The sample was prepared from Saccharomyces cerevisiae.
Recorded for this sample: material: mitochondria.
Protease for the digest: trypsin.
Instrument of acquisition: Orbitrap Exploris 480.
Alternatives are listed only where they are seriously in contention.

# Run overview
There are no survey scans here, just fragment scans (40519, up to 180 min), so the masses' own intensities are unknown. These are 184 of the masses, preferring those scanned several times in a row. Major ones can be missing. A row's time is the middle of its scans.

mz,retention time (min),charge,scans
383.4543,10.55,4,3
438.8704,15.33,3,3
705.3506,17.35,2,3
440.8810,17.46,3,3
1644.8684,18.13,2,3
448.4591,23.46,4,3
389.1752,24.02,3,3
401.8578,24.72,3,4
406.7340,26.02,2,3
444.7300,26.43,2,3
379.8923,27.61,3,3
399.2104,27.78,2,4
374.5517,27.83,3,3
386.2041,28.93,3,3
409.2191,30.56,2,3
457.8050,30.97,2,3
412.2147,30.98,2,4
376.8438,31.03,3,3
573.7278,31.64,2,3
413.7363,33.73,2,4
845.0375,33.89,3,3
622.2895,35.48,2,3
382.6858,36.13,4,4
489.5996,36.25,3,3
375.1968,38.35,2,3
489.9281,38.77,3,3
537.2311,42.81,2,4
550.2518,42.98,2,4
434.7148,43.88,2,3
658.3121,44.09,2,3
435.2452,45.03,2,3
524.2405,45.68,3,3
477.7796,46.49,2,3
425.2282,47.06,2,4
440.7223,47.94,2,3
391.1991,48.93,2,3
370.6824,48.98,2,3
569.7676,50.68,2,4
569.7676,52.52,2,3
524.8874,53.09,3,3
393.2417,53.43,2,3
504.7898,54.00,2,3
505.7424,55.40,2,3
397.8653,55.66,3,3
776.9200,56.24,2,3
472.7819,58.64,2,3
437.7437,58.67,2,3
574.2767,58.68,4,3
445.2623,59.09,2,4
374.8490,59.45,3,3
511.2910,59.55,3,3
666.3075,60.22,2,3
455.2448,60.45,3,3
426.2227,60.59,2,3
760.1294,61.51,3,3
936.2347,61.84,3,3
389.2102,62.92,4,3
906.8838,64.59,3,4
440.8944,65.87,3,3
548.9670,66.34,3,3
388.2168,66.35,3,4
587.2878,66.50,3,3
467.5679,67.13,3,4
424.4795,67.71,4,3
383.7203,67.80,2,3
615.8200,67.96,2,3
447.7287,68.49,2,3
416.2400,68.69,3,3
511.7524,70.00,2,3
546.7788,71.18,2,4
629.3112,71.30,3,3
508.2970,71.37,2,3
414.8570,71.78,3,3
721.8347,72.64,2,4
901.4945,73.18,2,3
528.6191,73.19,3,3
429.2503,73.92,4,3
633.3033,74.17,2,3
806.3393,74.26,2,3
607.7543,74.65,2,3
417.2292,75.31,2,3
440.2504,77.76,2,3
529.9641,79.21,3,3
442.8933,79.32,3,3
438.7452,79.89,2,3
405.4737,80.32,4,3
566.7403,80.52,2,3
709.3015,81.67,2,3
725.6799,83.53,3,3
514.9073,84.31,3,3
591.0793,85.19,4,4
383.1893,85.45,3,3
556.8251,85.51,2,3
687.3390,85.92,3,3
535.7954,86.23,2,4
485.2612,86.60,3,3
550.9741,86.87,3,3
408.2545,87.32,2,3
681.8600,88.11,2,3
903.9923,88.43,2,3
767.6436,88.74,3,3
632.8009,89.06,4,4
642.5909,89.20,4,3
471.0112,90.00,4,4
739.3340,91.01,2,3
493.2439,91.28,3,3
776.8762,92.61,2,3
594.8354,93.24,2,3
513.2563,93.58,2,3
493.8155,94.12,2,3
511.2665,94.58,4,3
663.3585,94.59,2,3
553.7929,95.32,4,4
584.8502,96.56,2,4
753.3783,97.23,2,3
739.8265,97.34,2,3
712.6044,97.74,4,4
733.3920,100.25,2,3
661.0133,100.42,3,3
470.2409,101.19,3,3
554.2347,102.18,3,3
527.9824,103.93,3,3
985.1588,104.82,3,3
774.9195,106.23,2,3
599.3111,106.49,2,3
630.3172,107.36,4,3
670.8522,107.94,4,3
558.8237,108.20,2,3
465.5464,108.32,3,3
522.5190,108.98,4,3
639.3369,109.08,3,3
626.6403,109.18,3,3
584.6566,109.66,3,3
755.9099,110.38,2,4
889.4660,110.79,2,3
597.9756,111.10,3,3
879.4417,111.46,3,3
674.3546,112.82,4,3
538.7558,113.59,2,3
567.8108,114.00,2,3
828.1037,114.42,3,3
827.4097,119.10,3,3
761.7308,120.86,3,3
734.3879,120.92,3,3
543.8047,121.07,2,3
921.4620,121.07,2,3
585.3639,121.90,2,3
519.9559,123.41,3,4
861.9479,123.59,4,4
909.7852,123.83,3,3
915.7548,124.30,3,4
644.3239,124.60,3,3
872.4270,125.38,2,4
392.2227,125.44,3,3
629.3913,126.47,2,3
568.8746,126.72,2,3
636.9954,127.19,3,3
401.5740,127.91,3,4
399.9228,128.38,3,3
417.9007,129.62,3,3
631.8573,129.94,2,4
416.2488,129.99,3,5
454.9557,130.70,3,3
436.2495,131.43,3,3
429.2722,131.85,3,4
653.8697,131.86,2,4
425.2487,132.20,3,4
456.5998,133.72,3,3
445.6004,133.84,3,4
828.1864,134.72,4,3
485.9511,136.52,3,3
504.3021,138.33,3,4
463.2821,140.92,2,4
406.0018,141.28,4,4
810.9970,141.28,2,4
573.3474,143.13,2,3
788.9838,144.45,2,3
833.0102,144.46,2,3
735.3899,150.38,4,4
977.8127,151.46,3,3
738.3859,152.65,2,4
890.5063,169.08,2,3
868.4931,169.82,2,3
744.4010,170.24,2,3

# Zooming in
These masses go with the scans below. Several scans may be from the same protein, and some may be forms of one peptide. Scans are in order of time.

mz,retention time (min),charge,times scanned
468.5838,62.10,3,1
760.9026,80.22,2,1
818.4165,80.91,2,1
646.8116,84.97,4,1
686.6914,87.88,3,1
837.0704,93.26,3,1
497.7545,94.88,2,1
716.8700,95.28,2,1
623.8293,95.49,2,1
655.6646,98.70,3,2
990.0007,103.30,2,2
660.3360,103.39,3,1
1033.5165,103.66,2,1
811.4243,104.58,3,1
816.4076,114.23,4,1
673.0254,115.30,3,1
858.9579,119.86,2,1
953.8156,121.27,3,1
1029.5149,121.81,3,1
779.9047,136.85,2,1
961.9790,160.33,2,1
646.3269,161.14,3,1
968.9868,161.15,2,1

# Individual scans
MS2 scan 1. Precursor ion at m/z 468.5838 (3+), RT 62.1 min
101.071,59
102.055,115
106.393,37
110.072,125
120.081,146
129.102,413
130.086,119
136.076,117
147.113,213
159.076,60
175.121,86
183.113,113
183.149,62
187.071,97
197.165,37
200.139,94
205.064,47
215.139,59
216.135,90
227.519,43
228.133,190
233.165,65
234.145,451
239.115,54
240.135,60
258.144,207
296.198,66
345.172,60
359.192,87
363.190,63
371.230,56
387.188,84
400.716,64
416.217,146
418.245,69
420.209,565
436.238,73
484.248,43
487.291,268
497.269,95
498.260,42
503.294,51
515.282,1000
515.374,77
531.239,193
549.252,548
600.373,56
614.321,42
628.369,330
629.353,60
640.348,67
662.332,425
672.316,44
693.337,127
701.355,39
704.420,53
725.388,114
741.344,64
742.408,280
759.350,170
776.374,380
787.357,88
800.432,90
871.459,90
Peak labels: 515.282: b5; 420.209: y4; 549.252: y5; 234.145: y2; 662.332: y6; 129.102: y1-H2O; 776.374: y7; 628.369: b6; 742.408: b7; 487.291: a5; 147.113: y1; 258.144: b2; 531.239: y5-H2O; 228.133: IN internal; 759.350: y7-NH3; 416.217: b4; 130.086: y1-NH3; 102.055: imm(E); 725.388: b7-NH3; 187.071: EG internal; 497.269: b5-H2O; 200.139: IN-CO internal; 871.459: y8-H2O; 216.135: y2-H2O; 359.192: b3; 387.188: ETGV internal; 363.190: y3; 345.172: y3-H2O; 240.135: b2-H2O; 159.076: TG internal; 371.230: TGVI internal; 600.373: a6; 498.260: b5-NH3
Peptide call: KETGVINLEGESK
Reliability: 0.99

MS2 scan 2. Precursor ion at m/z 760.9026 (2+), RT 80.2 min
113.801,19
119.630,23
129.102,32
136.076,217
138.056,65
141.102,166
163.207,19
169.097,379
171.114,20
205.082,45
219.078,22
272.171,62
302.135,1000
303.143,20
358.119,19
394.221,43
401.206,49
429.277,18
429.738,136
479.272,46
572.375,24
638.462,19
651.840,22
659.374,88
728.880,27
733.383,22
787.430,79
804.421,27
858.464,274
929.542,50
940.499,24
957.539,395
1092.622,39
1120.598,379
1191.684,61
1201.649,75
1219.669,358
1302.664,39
Peak labels: 302.135: y3; 957.539: b10; 169.097: b2-NH3; 1120.598: b11; 1219.669: b12; 858.464: b9; 136.076: imm(Y); 429.738: b9++; 659.374: b7; 787.430: b8; 1201.649: b12-H2O; 929.542: a10; 401.206: y4; 479.272: b10++; 205.082: y2; 394.221: b8++; 940.499: b10-NH3; 171.114: AV internal
Peptide call: KGSVTSVQAVYVPAD
Reliability: 0.99

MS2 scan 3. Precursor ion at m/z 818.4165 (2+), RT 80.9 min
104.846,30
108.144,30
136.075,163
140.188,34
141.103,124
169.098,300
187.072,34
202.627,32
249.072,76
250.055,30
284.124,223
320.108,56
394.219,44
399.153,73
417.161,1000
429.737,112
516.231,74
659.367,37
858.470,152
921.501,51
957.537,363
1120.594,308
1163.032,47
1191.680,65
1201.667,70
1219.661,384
Relative to scan 2, the neutral mass is about 115.03 Da heavier. The peaks in common include that scan's b7, b8++, b9, b9++, b10, b11 and b12. Moved by the same mass: scan 2's y2 to 320.108 (y3 here), y3 to 417.161 (y4 here), y4 to 516.231 (y5 here).
Peak labels: 417.161: y4; 1219.661: b12; 957.537: b10; 1120.594: b11; 169.098: b2-NH3; 284.124: PAD internal; 136.075: imm(Y); 858.470: b9; 429.737: b9++; 249.072: y2; 516.231: y5; 399.153: y4-H2O; 1201.667: b12-H2O; 1191.680: a12; 320.108: y3; 394.219: b8++; 659.367: b7; 187.072: AD internal
Peptide call: KGSVTSVQAVYVPADD
Reliability: 0.99

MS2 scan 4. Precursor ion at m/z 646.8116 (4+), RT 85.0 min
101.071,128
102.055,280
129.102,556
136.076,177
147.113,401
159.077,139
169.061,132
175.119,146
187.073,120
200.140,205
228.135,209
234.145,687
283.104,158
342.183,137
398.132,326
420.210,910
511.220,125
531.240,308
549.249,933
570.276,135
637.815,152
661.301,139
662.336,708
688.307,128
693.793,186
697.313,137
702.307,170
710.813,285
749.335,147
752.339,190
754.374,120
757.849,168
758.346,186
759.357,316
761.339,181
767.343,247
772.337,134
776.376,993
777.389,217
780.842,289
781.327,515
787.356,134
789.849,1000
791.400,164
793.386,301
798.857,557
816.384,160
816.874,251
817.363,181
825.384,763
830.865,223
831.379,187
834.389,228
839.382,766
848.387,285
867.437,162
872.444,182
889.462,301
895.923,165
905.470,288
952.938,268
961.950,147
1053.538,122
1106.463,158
Peak labels: 789.849: b13-H2O++; 776.376: y7; 549.249: y5; 420.210: y4; 839.382: b14-H2O++; 662.336: y6; 234.145: y2; 798.857: b13++; 129.102: y1-H2O; 147.113: y1; 398.132: b4-H2O; 759.357: y7-NH3; 531.240: y5-H2O; 889.462: y8; 848.387: b7; 710.813: b11-H2O++; 102.055: a1; 952.938: b16-H2O++; 228.135: IN internal; 200.140: IN-CO internal; 872.444: y8-NH3; 761.339: b12-H2O++; 136.076: imm(Y); 895.923: b15-H2O++; 283.104: b3-H2O; 1106.463: b9-H2O; 961.950: b16++; 159.077: a2; 169.061: b2-H2O; 511.220: b5-H2O; 187.073: b2
Peptide call: EGNDLYREM(+15.99)K(+57.02)ETGVINLEGESK
Reliability: 0.30
Not ruled out: EGNDLYREM(+15.99)KE(+57.02)TGVINLEGESK - 0.05
Localization is not certain.

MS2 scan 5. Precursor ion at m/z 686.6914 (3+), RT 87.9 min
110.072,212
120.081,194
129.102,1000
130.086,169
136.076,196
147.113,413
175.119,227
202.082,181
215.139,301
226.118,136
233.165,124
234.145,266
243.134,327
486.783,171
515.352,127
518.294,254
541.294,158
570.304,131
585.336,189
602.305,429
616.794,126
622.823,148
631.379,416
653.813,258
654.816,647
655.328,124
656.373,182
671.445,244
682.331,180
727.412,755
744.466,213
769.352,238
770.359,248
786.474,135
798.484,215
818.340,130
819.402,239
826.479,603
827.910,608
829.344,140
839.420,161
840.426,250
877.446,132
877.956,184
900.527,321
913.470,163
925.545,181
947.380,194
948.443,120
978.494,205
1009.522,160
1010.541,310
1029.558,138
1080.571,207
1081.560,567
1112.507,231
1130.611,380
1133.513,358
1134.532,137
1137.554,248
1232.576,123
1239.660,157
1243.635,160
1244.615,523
Peak labels: 129.102: y1-H2O; 727.412: b7; 827.910: b15++; 826.479: b8; 147.113: y1; 1133.513: y10; 234.145: y2; 819.402: y7; 798.484: a8; 110.072: imm(H); 136.076: imm(Y); 585.336: b5; 656.373: b6; 925.545: b9; 682.331: y6; 130.086: y1-NH3; 1239.660: b12; 877.446: b16++; 616.794: y11++; 1232.576: y11; 948.443: y8
Peptide call: SRLLDAAVVGQEHYDVASK
Reliability: 0.99
Likely interfering peptide: LETENDGVVGLVK, charge 2, m/z 686.87; its peaks: 243.134: b2; 515.352: y5; 671.445: y7; 786.474: y8; 1029.558: y10; 1130.611: y11

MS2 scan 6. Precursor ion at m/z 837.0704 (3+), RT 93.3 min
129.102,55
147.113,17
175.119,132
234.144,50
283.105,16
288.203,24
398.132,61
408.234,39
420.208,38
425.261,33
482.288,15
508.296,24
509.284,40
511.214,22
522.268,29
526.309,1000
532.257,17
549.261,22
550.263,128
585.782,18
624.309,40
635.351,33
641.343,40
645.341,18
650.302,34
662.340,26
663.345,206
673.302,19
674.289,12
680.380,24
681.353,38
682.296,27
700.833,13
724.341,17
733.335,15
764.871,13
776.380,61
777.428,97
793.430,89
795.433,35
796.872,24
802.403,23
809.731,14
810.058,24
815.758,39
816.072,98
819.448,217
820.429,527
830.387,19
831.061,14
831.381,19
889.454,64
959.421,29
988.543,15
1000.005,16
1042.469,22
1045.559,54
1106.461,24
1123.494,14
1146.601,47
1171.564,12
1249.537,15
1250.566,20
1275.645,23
Relative to scan 1, the neutral mass is about 1105.46 Da heavier. The peaks in common include that scan's y1, y2, y4, y5, y6 and y7.
Peak labels: 889.454: y8; 776.380: y7; 398.132: b4; 129.102: y1-H2O; 1045.559: y10; 234.144: y2; 1146.601: y11; 420.208: y4; 959.421: b8; 682.296: b11++; 662.340: y6; 1106.461: b9; 1275.645: y12; 1042.469: b9-CH4SO; 549.261: y5; 511.214: b5; 831.381: precursor-NH3+++; 830.387: b7; 673.302: b11-H2O++; 147.113: y1; 1000.005: y17++; 283.105: b3; 988.543: y9; 831.061: precursor-H2O+++; 674.289: b6
Peptide call: (-18.01)-EGNDLYREM(+15.99)KETGVINLEGESK
Reliability: 0.75

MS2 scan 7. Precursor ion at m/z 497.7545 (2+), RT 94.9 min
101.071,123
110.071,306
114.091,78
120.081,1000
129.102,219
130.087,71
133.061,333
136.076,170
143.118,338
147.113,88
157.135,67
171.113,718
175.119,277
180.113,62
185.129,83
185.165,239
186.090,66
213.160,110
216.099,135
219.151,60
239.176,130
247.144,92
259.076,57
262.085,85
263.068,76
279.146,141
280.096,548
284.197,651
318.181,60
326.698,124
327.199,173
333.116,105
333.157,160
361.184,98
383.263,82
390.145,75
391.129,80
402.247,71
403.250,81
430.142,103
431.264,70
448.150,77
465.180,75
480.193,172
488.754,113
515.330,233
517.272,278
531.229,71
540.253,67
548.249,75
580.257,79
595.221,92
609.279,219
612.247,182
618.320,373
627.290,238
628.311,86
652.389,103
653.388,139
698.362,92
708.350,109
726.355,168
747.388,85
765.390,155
Peak labels: 120.081: imm(F); 171.113: b2; 284.197: b3; 280.096: y2; 143.118: a2; 133.061: y1; 185.165: LV-CO internal; 612.247: y5; 480.193: FGQM(+15.99) internal; 333.157: FGQ internal; 216.099: y2-CH4SO; 101.071: imm(Q); 488.754: precursor-H2O++; 213.160: LV internal; 595.221: y5-NH3; 247.144: VF internal; 262.085: y2-H2O; 185.129: AL internal; 383.263: b4; 391.129: y3-NH3; 448.150: y4-NH3; 263.068: y2-NH3; 548.249: y5-CH4SO; 465.180: y4; 390.145: y3-H2O; 431.264: ALVF internal; 157.135: AL-CO internal; 219.151: VF-CO internal
Peptide call: VALVFGQM(+15.99)N
Reliability: 0.99

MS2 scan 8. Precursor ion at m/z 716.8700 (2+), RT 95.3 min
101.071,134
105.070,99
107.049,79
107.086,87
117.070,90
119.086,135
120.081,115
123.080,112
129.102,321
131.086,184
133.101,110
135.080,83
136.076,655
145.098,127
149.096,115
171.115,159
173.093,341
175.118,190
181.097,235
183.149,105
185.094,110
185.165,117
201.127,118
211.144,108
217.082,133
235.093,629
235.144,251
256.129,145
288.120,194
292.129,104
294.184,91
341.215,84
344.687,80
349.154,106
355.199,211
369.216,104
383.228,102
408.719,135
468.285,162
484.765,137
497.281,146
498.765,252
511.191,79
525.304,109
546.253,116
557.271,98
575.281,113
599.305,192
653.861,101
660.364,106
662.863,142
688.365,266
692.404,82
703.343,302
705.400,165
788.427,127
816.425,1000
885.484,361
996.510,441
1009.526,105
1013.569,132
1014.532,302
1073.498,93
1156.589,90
Peak labels: 816.425: b8; 136.076: imm(Y); 235.093: y2; 996.510: b10-H2O; 1014.532: b10; 688.365: b7; 355.199: PSAV internal; 288.120: y3-H2O; 599.305: y6-H2O; 468.285: b5; 256.129: PSA internal; 101.071: imm(Q); 217.082: y2-H2O; 788.427: a8; 575.281: PSAVGY internal; 525.304: b6; 211.144: b2; 349.154: GYQ internal; 183.149: a2; 369.216: b4; 383.228: PTLA internal
Peptide call: IPSAVGYQPTLATD
Reliability: 0.99

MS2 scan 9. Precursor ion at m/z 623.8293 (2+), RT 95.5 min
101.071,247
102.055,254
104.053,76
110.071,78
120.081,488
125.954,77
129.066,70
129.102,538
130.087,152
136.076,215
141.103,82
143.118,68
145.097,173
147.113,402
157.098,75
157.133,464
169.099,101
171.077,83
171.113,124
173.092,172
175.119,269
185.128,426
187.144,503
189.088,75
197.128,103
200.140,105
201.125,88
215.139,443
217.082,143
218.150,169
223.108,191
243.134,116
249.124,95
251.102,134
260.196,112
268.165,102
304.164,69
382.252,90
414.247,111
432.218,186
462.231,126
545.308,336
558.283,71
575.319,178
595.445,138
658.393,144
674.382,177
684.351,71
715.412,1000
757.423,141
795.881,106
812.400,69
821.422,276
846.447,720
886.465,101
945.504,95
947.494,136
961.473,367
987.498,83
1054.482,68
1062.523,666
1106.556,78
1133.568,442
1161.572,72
Peak labels: 715.412: y6; 846.447: y7; 1062.523: y9; 157.133: a2; 1133.568: y10; 185.128: b2; 961.473: y8; 545.308: y4; 175.119: y1; 102.055: imm(E); 101.071: imm(Q); 432.218: y3; 145.097: AT-CO internal; 173.092: AT internal; 658.393: y5; 217.082: TD internal; 171.113: GL internal; 268.165: b3-H2O; 104.053: imm(M); 189.088: TD-CO internal; 558.283: y10-H2O++; 684.351: b7-H2O; 304.164: y2; 143.118: GL-CO internal
Peptide call: LATDMGLLQER
Reliability: 0.99

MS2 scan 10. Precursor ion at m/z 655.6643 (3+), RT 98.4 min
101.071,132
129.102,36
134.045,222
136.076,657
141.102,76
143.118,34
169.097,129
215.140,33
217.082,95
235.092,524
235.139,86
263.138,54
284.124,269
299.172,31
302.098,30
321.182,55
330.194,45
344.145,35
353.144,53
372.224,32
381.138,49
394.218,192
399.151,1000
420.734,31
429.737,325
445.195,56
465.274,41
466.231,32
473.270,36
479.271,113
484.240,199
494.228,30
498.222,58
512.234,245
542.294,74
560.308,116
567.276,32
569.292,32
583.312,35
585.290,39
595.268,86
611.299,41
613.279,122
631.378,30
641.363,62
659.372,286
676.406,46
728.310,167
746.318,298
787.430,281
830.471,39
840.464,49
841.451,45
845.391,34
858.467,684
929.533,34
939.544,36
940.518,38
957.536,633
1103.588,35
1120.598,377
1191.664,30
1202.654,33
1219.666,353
Against scan 3, the neutral mass is about 329.15 Da heavier. Recurring here: that scan's b7, b8++, b9, b9++, b10, b11 and b12. Shifted by that mass: scan 3's y4 to 746.318 (y7 here), y5 to 845.391 (y8 here).
Peak labels: 399.151: PADD internal; 858.467: b9; 136.076: imm(Y); 957.536: b10; 235.092: y2; 1120.598: b11; 1219.666: b12; 429.737: b9++; 746.318: y7; 659.372: b7; 787.430: b8; 284.124: PAD internal; 512.234: PADDL internal; 134.045: y1; 394.218: b8++; 728.310: y7-H2O; 101.071: imm(Q); 169.097: b2-NH3; 613.279: PADDLT internal; 560.308: b6; 479.271: b10++; 217.082: y2-H2O; 542.294: b6-H2O; 641.363: b7-H2O; 445.195: y4-H2O; 321.182: b7-H2O++; 263.138: VY internal; 840.464: b9-H2O; 830.471: a9; 473.270: b5; 344.145: DDL internal; 845.391: y8; 215.140: LT internal; 372.224: b4; 420.734: b9-H2O++; 299.172: VQA internal; 631.378: a7; 1191.664: a12; 302.098: ADD internal
Peptide call: KGSVTSVQAVYVPADDLTD
Reliability: 0.99

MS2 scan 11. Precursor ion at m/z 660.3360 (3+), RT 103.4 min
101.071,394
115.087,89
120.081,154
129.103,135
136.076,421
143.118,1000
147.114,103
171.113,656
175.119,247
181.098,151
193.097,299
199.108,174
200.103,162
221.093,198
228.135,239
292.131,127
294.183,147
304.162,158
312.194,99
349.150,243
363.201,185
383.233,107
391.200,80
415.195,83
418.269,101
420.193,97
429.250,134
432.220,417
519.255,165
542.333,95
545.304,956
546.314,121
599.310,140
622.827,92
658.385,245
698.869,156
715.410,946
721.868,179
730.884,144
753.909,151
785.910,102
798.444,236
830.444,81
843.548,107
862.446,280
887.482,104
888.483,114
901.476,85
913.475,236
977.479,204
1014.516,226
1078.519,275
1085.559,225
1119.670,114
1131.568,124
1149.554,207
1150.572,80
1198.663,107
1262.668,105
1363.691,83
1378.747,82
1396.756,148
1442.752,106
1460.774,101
Compared with scan 9, this peptide measures about 732.34 Da heavier. Recurring here: that scan's y1, y2, y3, y4, y5 and y6.
Peak labels: 143.118: a2; 545.304: y4; 715.410: y6; 171.113: b2; 136.076: imm(Y); 432.220: y3; 101.071: imm(Q); 193.097: GY-CO internal; 862.446: y7; 1078.519: y9; 175.119: y1; 658.385: y5; 349.150: GYQ internal; 228.135: b3; 913.475: y8-CH4SO; 798.444: y7-CH4SO; 1014.516: y9-CH4SO; 1085.559: y10-CH4SO; 1149.554: y10; 977.479: y8; 221.093: GY internal; 363.201: a4; 721.868: y13-H2O++; 199.108: PT internal; 519.255: b5; 304.162: y2; 181.098: PT-H2O internal; 294.183: PTL-H2O internal; 730.884: y13++; 292.131: YQ internal; 312.194: PTL internal; 622.827: y11-H2O++; 901.476: b9; 415.195: y3-NH3; 1363.691: y12; 830.444: b8; 391.200: b4
Peptide call: AVGYQPTLATDM(+15.99)GLLQER
Reliability: 0.99

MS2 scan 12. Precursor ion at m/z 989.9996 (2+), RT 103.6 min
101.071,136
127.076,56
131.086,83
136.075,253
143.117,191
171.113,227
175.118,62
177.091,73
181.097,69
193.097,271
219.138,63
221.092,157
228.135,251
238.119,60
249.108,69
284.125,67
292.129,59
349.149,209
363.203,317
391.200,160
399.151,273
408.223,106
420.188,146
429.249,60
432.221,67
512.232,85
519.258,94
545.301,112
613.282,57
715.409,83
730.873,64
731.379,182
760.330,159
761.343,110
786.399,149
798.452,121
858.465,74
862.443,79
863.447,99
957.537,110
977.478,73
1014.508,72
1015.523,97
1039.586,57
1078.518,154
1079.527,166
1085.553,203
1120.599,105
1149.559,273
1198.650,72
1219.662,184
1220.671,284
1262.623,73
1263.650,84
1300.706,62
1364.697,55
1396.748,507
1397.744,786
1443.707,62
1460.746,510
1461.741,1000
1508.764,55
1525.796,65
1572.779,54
Same neutral mass as scan 11, in a different charge state and at about the same time. The peaks in common include scan 11's y3, y4, y6, y7, y8, y9, y10 and y13++.
Peak labels: 1397.744: y13-CH4SO 13C; 1460.746: y13; 1396.748: y13-CH4SO; 363.203: a4; 1149.559: y10; 136.075: imm(Y); 228.135: b3; 171.113: b2; 349.149: GYQ internal; 1085.553: y10-CH4SO; 143.117: a2; 1079.527: y9 13C; 391.200: b4; 1078.518: y9; 786.399: y14-NH3++; 101.071: imm(Q); 798.452: y7-CH4SO; 545.301: y4; 519.258: b5; 715.409: y6; 862.443: y7; 1262.623: y11; 977.478: y8; 1198.650: y11-CH4SO; 432.221: y3; 730.873: y13++; 1443.707: y13-NH3; 175.118: y1
Peptide call: AVGYQPTLATDM(+15.99)GLLQER
Reliability: 0.99

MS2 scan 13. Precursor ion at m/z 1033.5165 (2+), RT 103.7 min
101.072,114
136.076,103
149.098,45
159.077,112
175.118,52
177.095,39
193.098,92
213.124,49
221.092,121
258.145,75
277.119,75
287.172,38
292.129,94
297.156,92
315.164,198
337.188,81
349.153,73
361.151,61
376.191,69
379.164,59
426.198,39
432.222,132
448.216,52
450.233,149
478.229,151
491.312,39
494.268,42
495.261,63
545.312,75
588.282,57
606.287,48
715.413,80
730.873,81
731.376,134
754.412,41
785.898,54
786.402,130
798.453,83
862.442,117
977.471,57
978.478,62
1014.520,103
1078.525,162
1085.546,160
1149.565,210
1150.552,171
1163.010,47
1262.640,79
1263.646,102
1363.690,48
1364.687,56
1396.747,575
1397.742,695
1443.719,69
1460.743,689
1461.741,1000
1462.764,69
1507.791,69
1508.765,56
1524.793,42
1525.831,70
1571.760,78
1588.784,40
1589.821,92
Relative to scan 11, this peptide measures about 87.03 Da heavier. The peaks in common include scan 11's y4, y6, y7, y8, y9, y10, y12 and y13++. Moved by the same mass: scan 11's b2 to 258.145 (b3 here), b3 to 315.164 (b4 here), b4 to 478.229 (b5 here), b5 to 606.287 (b6 here).
Peak labels: 1461.741: y13 13C; 1397.742: y13-CH4SO 13C; 1460.743: y13; 1396.747: y13-CH4SO; 1149.565: y10; 315.164: b4; 1078.525: y9; 478.229: b5; 450.233: a5; 731.376: y13++ 13C; 432.222: y3; 786.402: y14-NH3++; 862.442: y7; 101.072: imm(Q); 159.077: b2; 1014.520: y9-CH4SO; 136.076: imm(Y); 1263.646: y11 13C; 297.156: b4-H2O; 730.873: y13++; 715.413: y6; 1262.640: y11; 1571.760: y14-NH3; 258.145: b3; 545.312: y4; 349.153: GYQ internal; 1443.719: y13-NH3; 978.478: y8 13C; 588.282: b6-H2O; 977.471: y8; 1364.687: y12 13C; 785.898: y14-H2O++; 448.216: VGYQ internal; 175.118: y1; 606.287: b6; 1363.690: y12; 1524.793: y14-CH4SO; 1588.784: y14; 287.172: a4
Peptide call: SAVGYQPTLATDM(+15.99)GLLQER
Reliability: 0.99

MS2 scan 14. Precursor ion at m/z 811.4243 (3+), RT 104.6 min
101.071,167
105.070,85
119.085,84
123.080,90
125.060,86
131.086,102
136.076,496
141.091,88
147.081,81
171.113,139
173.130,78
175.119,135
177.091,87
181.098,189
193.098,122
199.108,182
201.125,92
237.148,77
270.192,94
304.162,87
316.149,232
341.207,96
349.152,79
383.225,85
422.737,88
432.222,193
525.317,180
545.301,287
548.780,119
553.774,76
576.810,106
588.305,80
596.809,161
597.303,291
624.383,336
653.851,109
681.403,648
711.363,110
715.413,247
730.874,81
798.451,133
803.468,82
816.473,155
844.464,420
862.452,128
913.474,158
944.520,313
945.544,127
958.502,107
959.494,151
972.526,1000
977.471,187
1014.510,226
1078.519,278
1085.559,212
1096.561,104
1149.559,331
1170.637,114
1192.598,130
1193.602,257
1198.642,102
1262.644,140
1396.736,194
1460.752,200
Compared with scan 13, this peptide measures about 366.23 Da heavier. The peaks in common include scan 13's y6, y7, y8, y9, y10, y11, y13 and y13++. Moved by the same mass: scan 13's b2 to 525.317 (b5 here), b3 to 624.383 (b6 here), b4 to 681.403 (b7 here), b5 to 844.464 (b8 here), b6 to 972.526 (b9 here).
Peak labels: 972.526: b9; 681.403: b7; 136.076: imm(Y); 844.464: b8; 624.383: b6; 1149.559: y10; 545.301: y4; 1078.519: y9; 715.413: y6; 1085.559: y10-CH4SO; 1460.752: y13; 1396.736: y13-CH4SO; 432.222: y3; 181.098: PT-H2O internal; 977.471: y8; 199.108: PT internal; 525.317: b5; 101.071: imm(Q); 913.474: y8-CH4SO; 816.473: a8; 1262.644: y11; 171.113: AV internal; 175.119: y1; 798.451: y7-CH4SO; 862.452: y7; 1170.637: b11; 576.810: b11-H2O++; 1198.642: y11-CH4SO; 341.207: b7++; 270.192: b2; 422.737: b8++; 304.162: y2; 730.874: y13++; 349.152: GYQ internal
Peptide call: RIPSAVGYQPTLATDM(+15.99)GLLQER
Reliability: 0.99

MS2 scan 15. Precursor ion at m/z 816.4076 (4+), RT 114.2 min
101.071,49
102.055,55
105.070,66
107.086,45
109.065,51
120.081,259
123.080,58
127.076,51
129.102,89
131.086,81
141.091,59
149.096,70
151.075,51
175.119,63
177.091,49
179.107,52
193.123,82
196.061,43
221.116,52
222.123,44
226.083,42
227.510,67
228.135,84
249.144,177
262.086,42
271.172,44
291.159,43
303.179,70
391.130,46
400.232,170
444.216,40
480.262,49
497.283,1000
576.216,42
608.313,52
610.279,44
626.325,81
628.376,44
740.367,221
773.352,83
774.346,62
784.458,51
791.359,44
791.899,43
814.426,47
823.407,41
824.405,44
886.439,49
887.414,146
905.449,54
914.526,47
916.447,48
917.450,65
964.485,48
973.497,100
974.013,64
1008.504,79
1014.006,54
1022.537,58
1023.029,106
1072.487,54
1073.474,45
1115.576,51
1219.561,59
Peak labels: 497.283: y5; 120.081: imm(F); 740.367: y7; 249.144: y5++; 400.232: y4; 887.414: y8; 973.497: y18++; 228.135: IN internal; 773.352: b7-H2O; 626.325: y6; 303.179: y3; 175.119: y1; 774.346: b7-NH3; 1219.561: y11; 1022.537: b19++; 102.055: a1; 1072.487: y10; 1014.006: b19-NH3++; 608.313: y6-H2O; 1115.576: b21-H2O++; 480.262: y5-NH3; 886.439: b8-H2O; 101.071: imm(Q); 916.447: b17++; 964.485: b18-NH3++; 391.130: M(+15.99)NE internal; 791.359: b7; 610.279: y11++; 262.086: M(+15.99)N internal; 823.407: y8-CH4SO; 444.216: b8-NH3++
Peptide call: EM(+15.99)KETGVINLEGESKVALVFGQM(+15.99)NEPPGAR
Reliability: 0.90

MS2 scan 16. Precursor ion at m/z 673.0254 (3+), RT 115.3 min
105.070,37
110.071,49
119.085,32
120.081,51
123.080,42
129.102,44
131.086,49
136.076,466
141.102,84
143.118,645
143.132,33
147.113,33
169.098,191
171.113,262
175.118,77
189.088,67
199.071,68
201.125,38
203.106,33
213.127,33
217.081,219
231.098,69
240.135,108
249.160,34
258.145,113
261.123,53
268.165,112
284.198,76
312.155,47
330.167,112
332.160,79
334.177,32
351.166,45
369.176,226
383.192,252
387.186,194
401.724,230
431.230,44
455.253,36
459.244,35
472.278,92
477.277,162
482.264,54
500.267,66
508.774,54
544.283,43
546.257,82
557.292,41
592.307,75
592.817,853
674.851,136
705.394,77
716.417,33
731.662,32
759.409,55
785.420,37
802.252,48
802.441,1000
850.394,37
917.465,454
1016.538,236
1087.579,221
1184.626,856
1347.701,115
Peak labels: 802.441: y7; 1184.626: y11; 592.817: y11++; 143.118: a2; 136.076: imm(Y); 917.465: y8; 171.113: b2; 383.192: PAVD internal; 1016.538: y9; 401.724: y7++; 369.176: b4-H2O; 1087.579: y10; 217.081: SE internal; 387.186: b4; 169.098: PA internal; 477.277: y4; 1347.701: y12; 258.145: b3; 268.165: PAV internal; 330.167: ISE internal; 240.135: b3-H2O; 472.278: a5; 141.102: PA-CO internal; 332.160: YPA internal; 175.118: y1; 705.394: y6; 284.198: LGI internal; 592.307: y5; 199.071: SE-H2O internal; 189.088: SE-CO internal; 500.267: b5; 759.409: y14++; 482.264: b5-H2O; 508.774: y9++; 261.123: YP internal; 312.155: VDP internal; 431.230: GIYP internal; 544.283: y10++; 557.292: b6; 201.125: IS internal; 785.420: y7-NH3; 459.244: y8++; 334.177: GIY internal
Peptide call: GISELGIYPAVDPLDSKSR
Reliability: 0.99

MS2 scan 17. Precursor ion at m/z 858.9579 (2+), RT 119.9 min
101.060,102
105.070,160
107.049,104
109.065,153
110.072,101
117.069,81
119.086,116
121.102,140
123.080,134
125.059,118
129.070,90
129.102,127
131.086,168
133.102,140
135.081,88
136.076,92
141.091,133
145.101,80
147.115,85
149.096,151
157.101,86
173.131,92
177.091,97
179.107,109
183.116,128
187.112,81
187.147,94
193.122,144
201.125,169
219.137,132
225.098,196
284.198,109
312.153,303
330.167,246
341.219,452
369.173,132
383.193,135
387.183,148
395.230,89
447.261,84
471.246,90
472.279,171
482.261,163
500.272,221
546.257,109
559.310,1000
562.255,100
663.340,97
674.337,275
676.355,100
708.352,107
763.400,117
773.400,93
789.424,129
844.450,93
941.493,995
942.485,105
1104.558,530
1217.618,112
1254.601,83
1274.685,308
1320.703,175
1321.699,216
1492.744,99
Peak labels: 559.310: y5; 941.493: y9; 1104.558: y10; 1274.685: y12; 312.153: b3-H2O; 674.337: y6; 330.167: b3; 500.272: b5; 472.279: a5; 201.125: b2; 482.261: b5-H2O; 383.193: PAVD internal; 183.116: b2-H2O; 129.102: y1-H2O; 1217.618: y11; 284.198: LGI internal; 844.450: y8; 773.400: y7; 173.131: a2; 136.076: imm(Y); 471.246: y9++; 147.115: y1; 447.261: LGIY internal
Peptide call: ISELGIYPAVDPLDSK
Reliability: 0.99

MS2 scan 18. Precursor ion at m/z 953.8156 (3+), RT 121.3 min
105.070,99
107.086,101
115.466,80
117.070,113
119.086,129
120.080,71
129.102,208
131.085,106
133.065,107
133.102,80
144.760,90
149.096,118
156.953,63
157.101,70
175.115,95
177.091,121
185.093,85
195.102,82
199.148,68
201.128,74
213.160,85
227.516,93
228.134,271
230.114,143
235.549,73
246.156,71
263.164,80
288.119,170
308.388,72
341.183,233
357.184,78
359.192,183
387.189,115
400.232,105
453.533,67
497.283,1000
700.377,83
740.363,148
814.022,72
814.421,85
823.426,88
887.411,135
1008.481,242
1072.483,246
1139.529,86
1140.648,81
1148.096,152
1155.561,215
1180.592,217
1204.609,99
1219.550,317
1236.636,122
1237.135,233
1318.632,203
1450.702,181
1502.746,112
Peak labels: 497.283: y5; 1219.550: y11; 1072.483: y10; 1008.481: y10-CH4SO; 1237.135: y23++ 13C; 1155.561: y11-CH4SO; 1318.632: y12; 359.192: a4; 288.119: b3; 740.363: y7; 887.411: y8; 1236.636: y23++; 387.189: b4; 1502.746: y14; 400.232: y4; 175.115: y1; 246.156: y2; 120.080: imm(F)
Peptide call: ETGVINLEGESKVALVFGQM(+15.99)NEPPGAR selected as M+1
Reliability: 0.70
Not ruled out: ETGVIN(+0.98)LEGESKVALVFGQM(+15.99)NEPPGAR - 0.20
The extra dalton could be deamidation or an isotope peak.

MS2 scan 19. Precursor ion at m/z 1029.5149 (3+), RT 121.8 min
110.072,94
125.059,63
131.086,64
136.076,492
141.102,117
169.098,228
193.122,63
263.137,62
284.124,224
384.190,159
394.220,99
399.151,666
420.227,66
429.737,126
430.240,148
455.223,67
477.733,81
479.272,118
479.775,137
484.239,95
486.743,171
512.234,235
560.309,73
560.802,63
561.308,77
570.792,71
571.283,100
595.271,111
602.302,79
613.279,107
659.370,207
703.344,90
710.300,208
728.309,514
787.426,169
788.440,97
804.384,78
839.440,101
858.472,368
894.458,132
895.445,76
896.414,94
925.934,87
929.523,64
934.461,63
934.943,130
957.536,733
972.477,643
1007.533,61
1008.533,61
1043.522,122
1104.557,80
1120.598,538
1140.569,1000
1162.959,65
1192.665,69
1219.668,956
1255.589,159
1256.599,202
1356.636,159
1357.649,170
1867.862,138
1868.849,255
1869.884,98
Against scan 10, this peptide measures about 1121.55 Da heavier. Recurring here: that scan's b8, b8++, b9, b9++, b10, b10++, b11 and b12. Shifted by that mass: that scan's y1 to 1255.589 (y12 here), y2 to 1356.636 (y13 here), y7 to 1867.862 (y18 here).
Peak labels: 1140.569: y11; 1219.668: b12; 957.536: b10; 399.151: PADD internal; 972.477: y9; 1120.598: b11; 136.076: imm(Y); 858.472: b9; 512.234: PADDL internal; 169.098: b2-NH3; 284.124: PAD internal; 659.370: b7; 1256.599: y12 13C; 486.743: y9++; 1357.649: y13 13C; 787.426: b8; 384.190: y3; 1255.589: y12; 1356.636: y13; 1867.862: y18; 479.775: b10++ 13C; 429.737: b9++; 1043.522: y10; 479.272: b10++; 613.279: PADDLT internal; 394.220: b8++; 110.072: imm(H); 703.344: y6; 477.733: y9-H2O++; 602.302: y5; 804.384: y7; 561.308: b11++ 13C; 560.309: b6; 570.792: y11++; 455.223: y4; 560.802: b11++; 263.137: VY internal
Peptide call: KGSVTSVQAVYVPADDLTDPAPATTFAHLD
Reliability: 0.99

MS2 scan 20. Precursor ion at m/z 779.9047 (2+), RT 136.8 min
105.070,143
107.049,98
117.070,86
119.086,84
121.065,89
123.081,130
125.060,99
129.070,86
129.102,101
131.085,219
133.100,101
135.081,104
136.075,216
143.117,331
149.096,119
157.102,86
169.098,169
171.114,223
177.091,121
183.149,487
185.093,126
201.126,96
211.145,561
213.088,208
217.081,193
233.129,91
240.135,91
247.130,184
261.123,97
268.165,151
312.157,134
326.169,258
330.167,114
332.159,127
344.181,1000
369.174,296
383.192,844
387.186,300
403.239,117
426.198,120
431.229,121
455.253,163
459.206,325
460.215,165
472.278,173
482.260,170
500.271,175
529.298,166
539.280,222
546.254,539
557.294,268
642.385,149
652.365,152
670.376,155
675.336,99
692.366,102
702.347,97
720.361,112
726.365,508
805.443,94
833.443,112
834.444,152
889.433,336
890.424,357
Against scan 16, the neutral mass is about 458.26 Da lighter. The peaks in common include that scan's b2, b4, b5 and b6. Shifted by that mass: scan 16's y6 to 247.130 (y2 here), y7 to 344.181 (y3 here), y8 to 459.206 (y4 here), y11 to 726.365 (y7 here), y12 to 889.433 (y8 here).
Peak labels: 344.181: y3; 383.192: PAVD internal; 211.145: PL internal; 726.365: y7; 183.149: PL-CO internal; 889.433: y8; 143.117: a2; 459.206: y4; 387.186: b4; 369.174: b4-H2O; 557.294: b6; 326.169: y3-H2O; 171.114: b2; 539.280: b6-H2O; 136.075: imm(Y); 213.088: DP internal; 217.081: SE internal; 247.130: y2; 500.271: b5; 472.278: a5; 482.260: b5-H2O; 169.098: PA internal; 529.298: a6; 670.376: b7; 652.365: b7-H2O; 268.165: PAV internal; 642.385: a7; 312.157: VDP internal; 332.159: YPA internal; 185.093: DP-CO internal; 431.229: GIYP internal; 330.167: ISE internal; 833.443: b8; 261.123: YP internal; 805.443: a8; 240.135: b3-H2O; 233.129: YP-CO internal
Peptide call: GISELGIYPAVDPLD
Reliability: 0.99

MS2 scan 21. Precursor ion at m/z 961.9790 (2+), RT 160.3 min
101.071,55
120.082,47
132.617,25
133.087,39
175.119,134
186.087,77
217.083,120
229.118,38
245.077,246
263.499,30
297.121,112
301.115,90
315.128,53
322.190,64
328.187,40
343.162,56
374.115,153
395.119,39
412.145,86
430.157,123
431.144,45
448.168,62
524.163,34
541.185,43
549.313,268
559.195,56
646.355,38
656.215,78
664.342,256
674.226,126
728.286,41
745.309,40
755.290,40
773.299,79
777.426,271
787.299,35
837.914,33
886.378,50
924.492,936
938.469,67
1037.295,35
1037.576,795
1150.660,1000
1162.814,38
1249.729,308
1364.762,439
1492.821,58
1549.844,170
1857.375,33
Peak labels: 1150.660: y9; 924.492: y7; 1037.576: y8; 1364.762: y11; 1249.729: y10; 777.426: y6; 549.313: y4; 664.342: y5; 245.077: b2; 1549.844: y13; 374.115: b3; 175.119: y1; 674.226: b6; 430.157: EGQD internal; 217.083: a2; 297.121: EGQ-H2O internal; 301.115: GQD internal; 773.299: b7; 656.215: b6-H2O; 186.087: GQ internal; 322.190: y2; 1492.821: y12; 559.195: b5; 343.162: QDV internal; 101.071: imm(Q); 315.128: EGQ internal; 886.378: b8; 120.082: imm(F); 431.144: b4; 541.185: b5-H2O; 755.290: b7-H2O; 328.187: DVL internal; 229.118: ID internal
Peptide call: DEEGQDVLLFIDNIFR
Reliability: 0.99

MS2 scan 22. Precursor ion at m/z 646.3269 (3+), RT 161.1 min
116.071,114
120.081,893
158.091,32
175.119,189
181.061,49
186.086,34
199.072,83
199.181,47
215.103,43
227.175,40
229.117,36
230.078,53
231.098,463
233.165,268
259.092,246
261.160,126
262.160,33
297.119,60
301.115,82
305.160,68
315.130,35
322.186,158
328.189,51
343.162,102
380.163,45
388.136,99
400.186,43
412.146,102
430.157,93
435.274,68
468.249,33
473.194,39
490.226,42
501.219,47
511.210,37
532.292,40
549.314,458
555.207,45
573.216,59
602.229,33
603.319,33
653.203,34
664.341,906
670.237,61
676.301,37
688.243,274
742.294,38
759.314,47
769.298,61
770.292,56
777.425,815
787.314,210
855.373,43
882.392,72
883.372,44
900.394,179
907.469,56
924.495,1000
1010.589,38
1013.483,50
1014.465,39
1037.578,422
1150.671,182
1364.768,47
Peak labels: -
Peptide call: no peptide assigned

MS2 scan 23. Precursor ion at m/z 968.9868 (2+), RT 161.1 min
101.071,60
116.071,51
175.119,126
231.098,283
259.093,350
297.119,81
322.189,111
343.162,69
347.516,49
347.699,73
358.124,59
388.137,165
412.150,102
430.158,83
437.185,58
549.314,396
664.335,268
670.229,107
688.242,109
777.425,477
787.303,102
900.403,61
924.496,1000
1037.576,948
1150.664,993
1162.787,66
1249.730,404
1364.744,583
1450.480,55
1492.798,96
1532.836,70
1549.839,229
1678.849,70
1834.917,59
Peak labels: -
Peptide call: no reliable match

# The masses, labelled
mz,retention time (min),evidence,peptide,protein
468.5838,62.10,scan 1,KETGVINLEGESK,ATP2
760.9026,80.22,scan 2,KGSVTSVQAVYVPAD,ATP2
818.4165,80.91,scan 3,KGSVTSVQAVYVPADD,ATP2
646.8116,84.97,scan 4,EGNDLYREM(+15.99)K(+57.02)ETGVINLEGESK (only a guess),"ATP2, if the peptide is right"
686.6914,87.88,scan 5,SRLLDAAVVGQEHYDVASK,ATP2
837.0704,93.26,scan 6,(-18.01)-EGNDLYREM(+15.99)KETGVINLEGESK (uncertain),"ATP2, if the peptide is right"
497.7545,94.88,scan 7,VALVFGQM(+15.99)N,ATP2
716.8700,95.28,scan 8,IPSAVGYQPTLATD,ATP2
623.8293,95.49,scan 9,LATDMGLLQER,ATP2
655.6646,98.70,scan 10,KGSVTSVQAVYVPADDLTD,ATP2
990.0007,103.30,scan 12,AVGYQPTLATDM(+15.99)GLLQER,ATP2
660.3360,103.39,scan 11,AVGYQPTLATDM(+15.99)GLLQER,ATP2
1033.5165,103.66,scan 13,SAVGYQPTLATDM(+15.99)GLLQER,ATP2
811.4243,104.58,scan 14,RIPSAVGYQPTLATDM(+15.99)GLLQER,ATP2
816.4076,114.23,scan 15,EM(+15.99)KETGVINLEGESKVALVFGQM(+15.99)NEPPGAR,ATP2
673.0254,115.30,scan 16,GISELGIYPAVDPLDSKSR,ATP2
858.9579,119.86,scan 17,ISELGIYPAVDPLDSK,ATP2
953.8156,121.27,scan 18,ETGVINLEGESKVALVFGQM(+15.99)NEPPGAR selected as M+1 (uncertain),ATP2
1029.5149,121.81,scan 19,KGSVTSVQAVYVPADDLTDPAPATTFAHLD,ATP2
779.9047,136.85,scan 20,GISELGIYPAVDPLD,ATP2
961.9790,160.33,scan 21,DEEGQDVLLFIDNIFR,ATP2
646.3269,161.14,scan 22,not assigned,-
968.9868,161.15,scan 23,not assigned,-

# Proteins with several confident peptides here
- Scans 1, 2, 3, 5, 7, 8, 9, 10, 11, 12, 13, 14, 15, 16, 17, 18, 19, 20 and 21: 18 peptides of ATP synthase subunit beta, mitochondrial (ATP2, P00830). These scans cover residues 233-262, 278-293, 307-328, 334-363 and 371-406 of its 511 residues. Scans 4 and 6 may belong here too.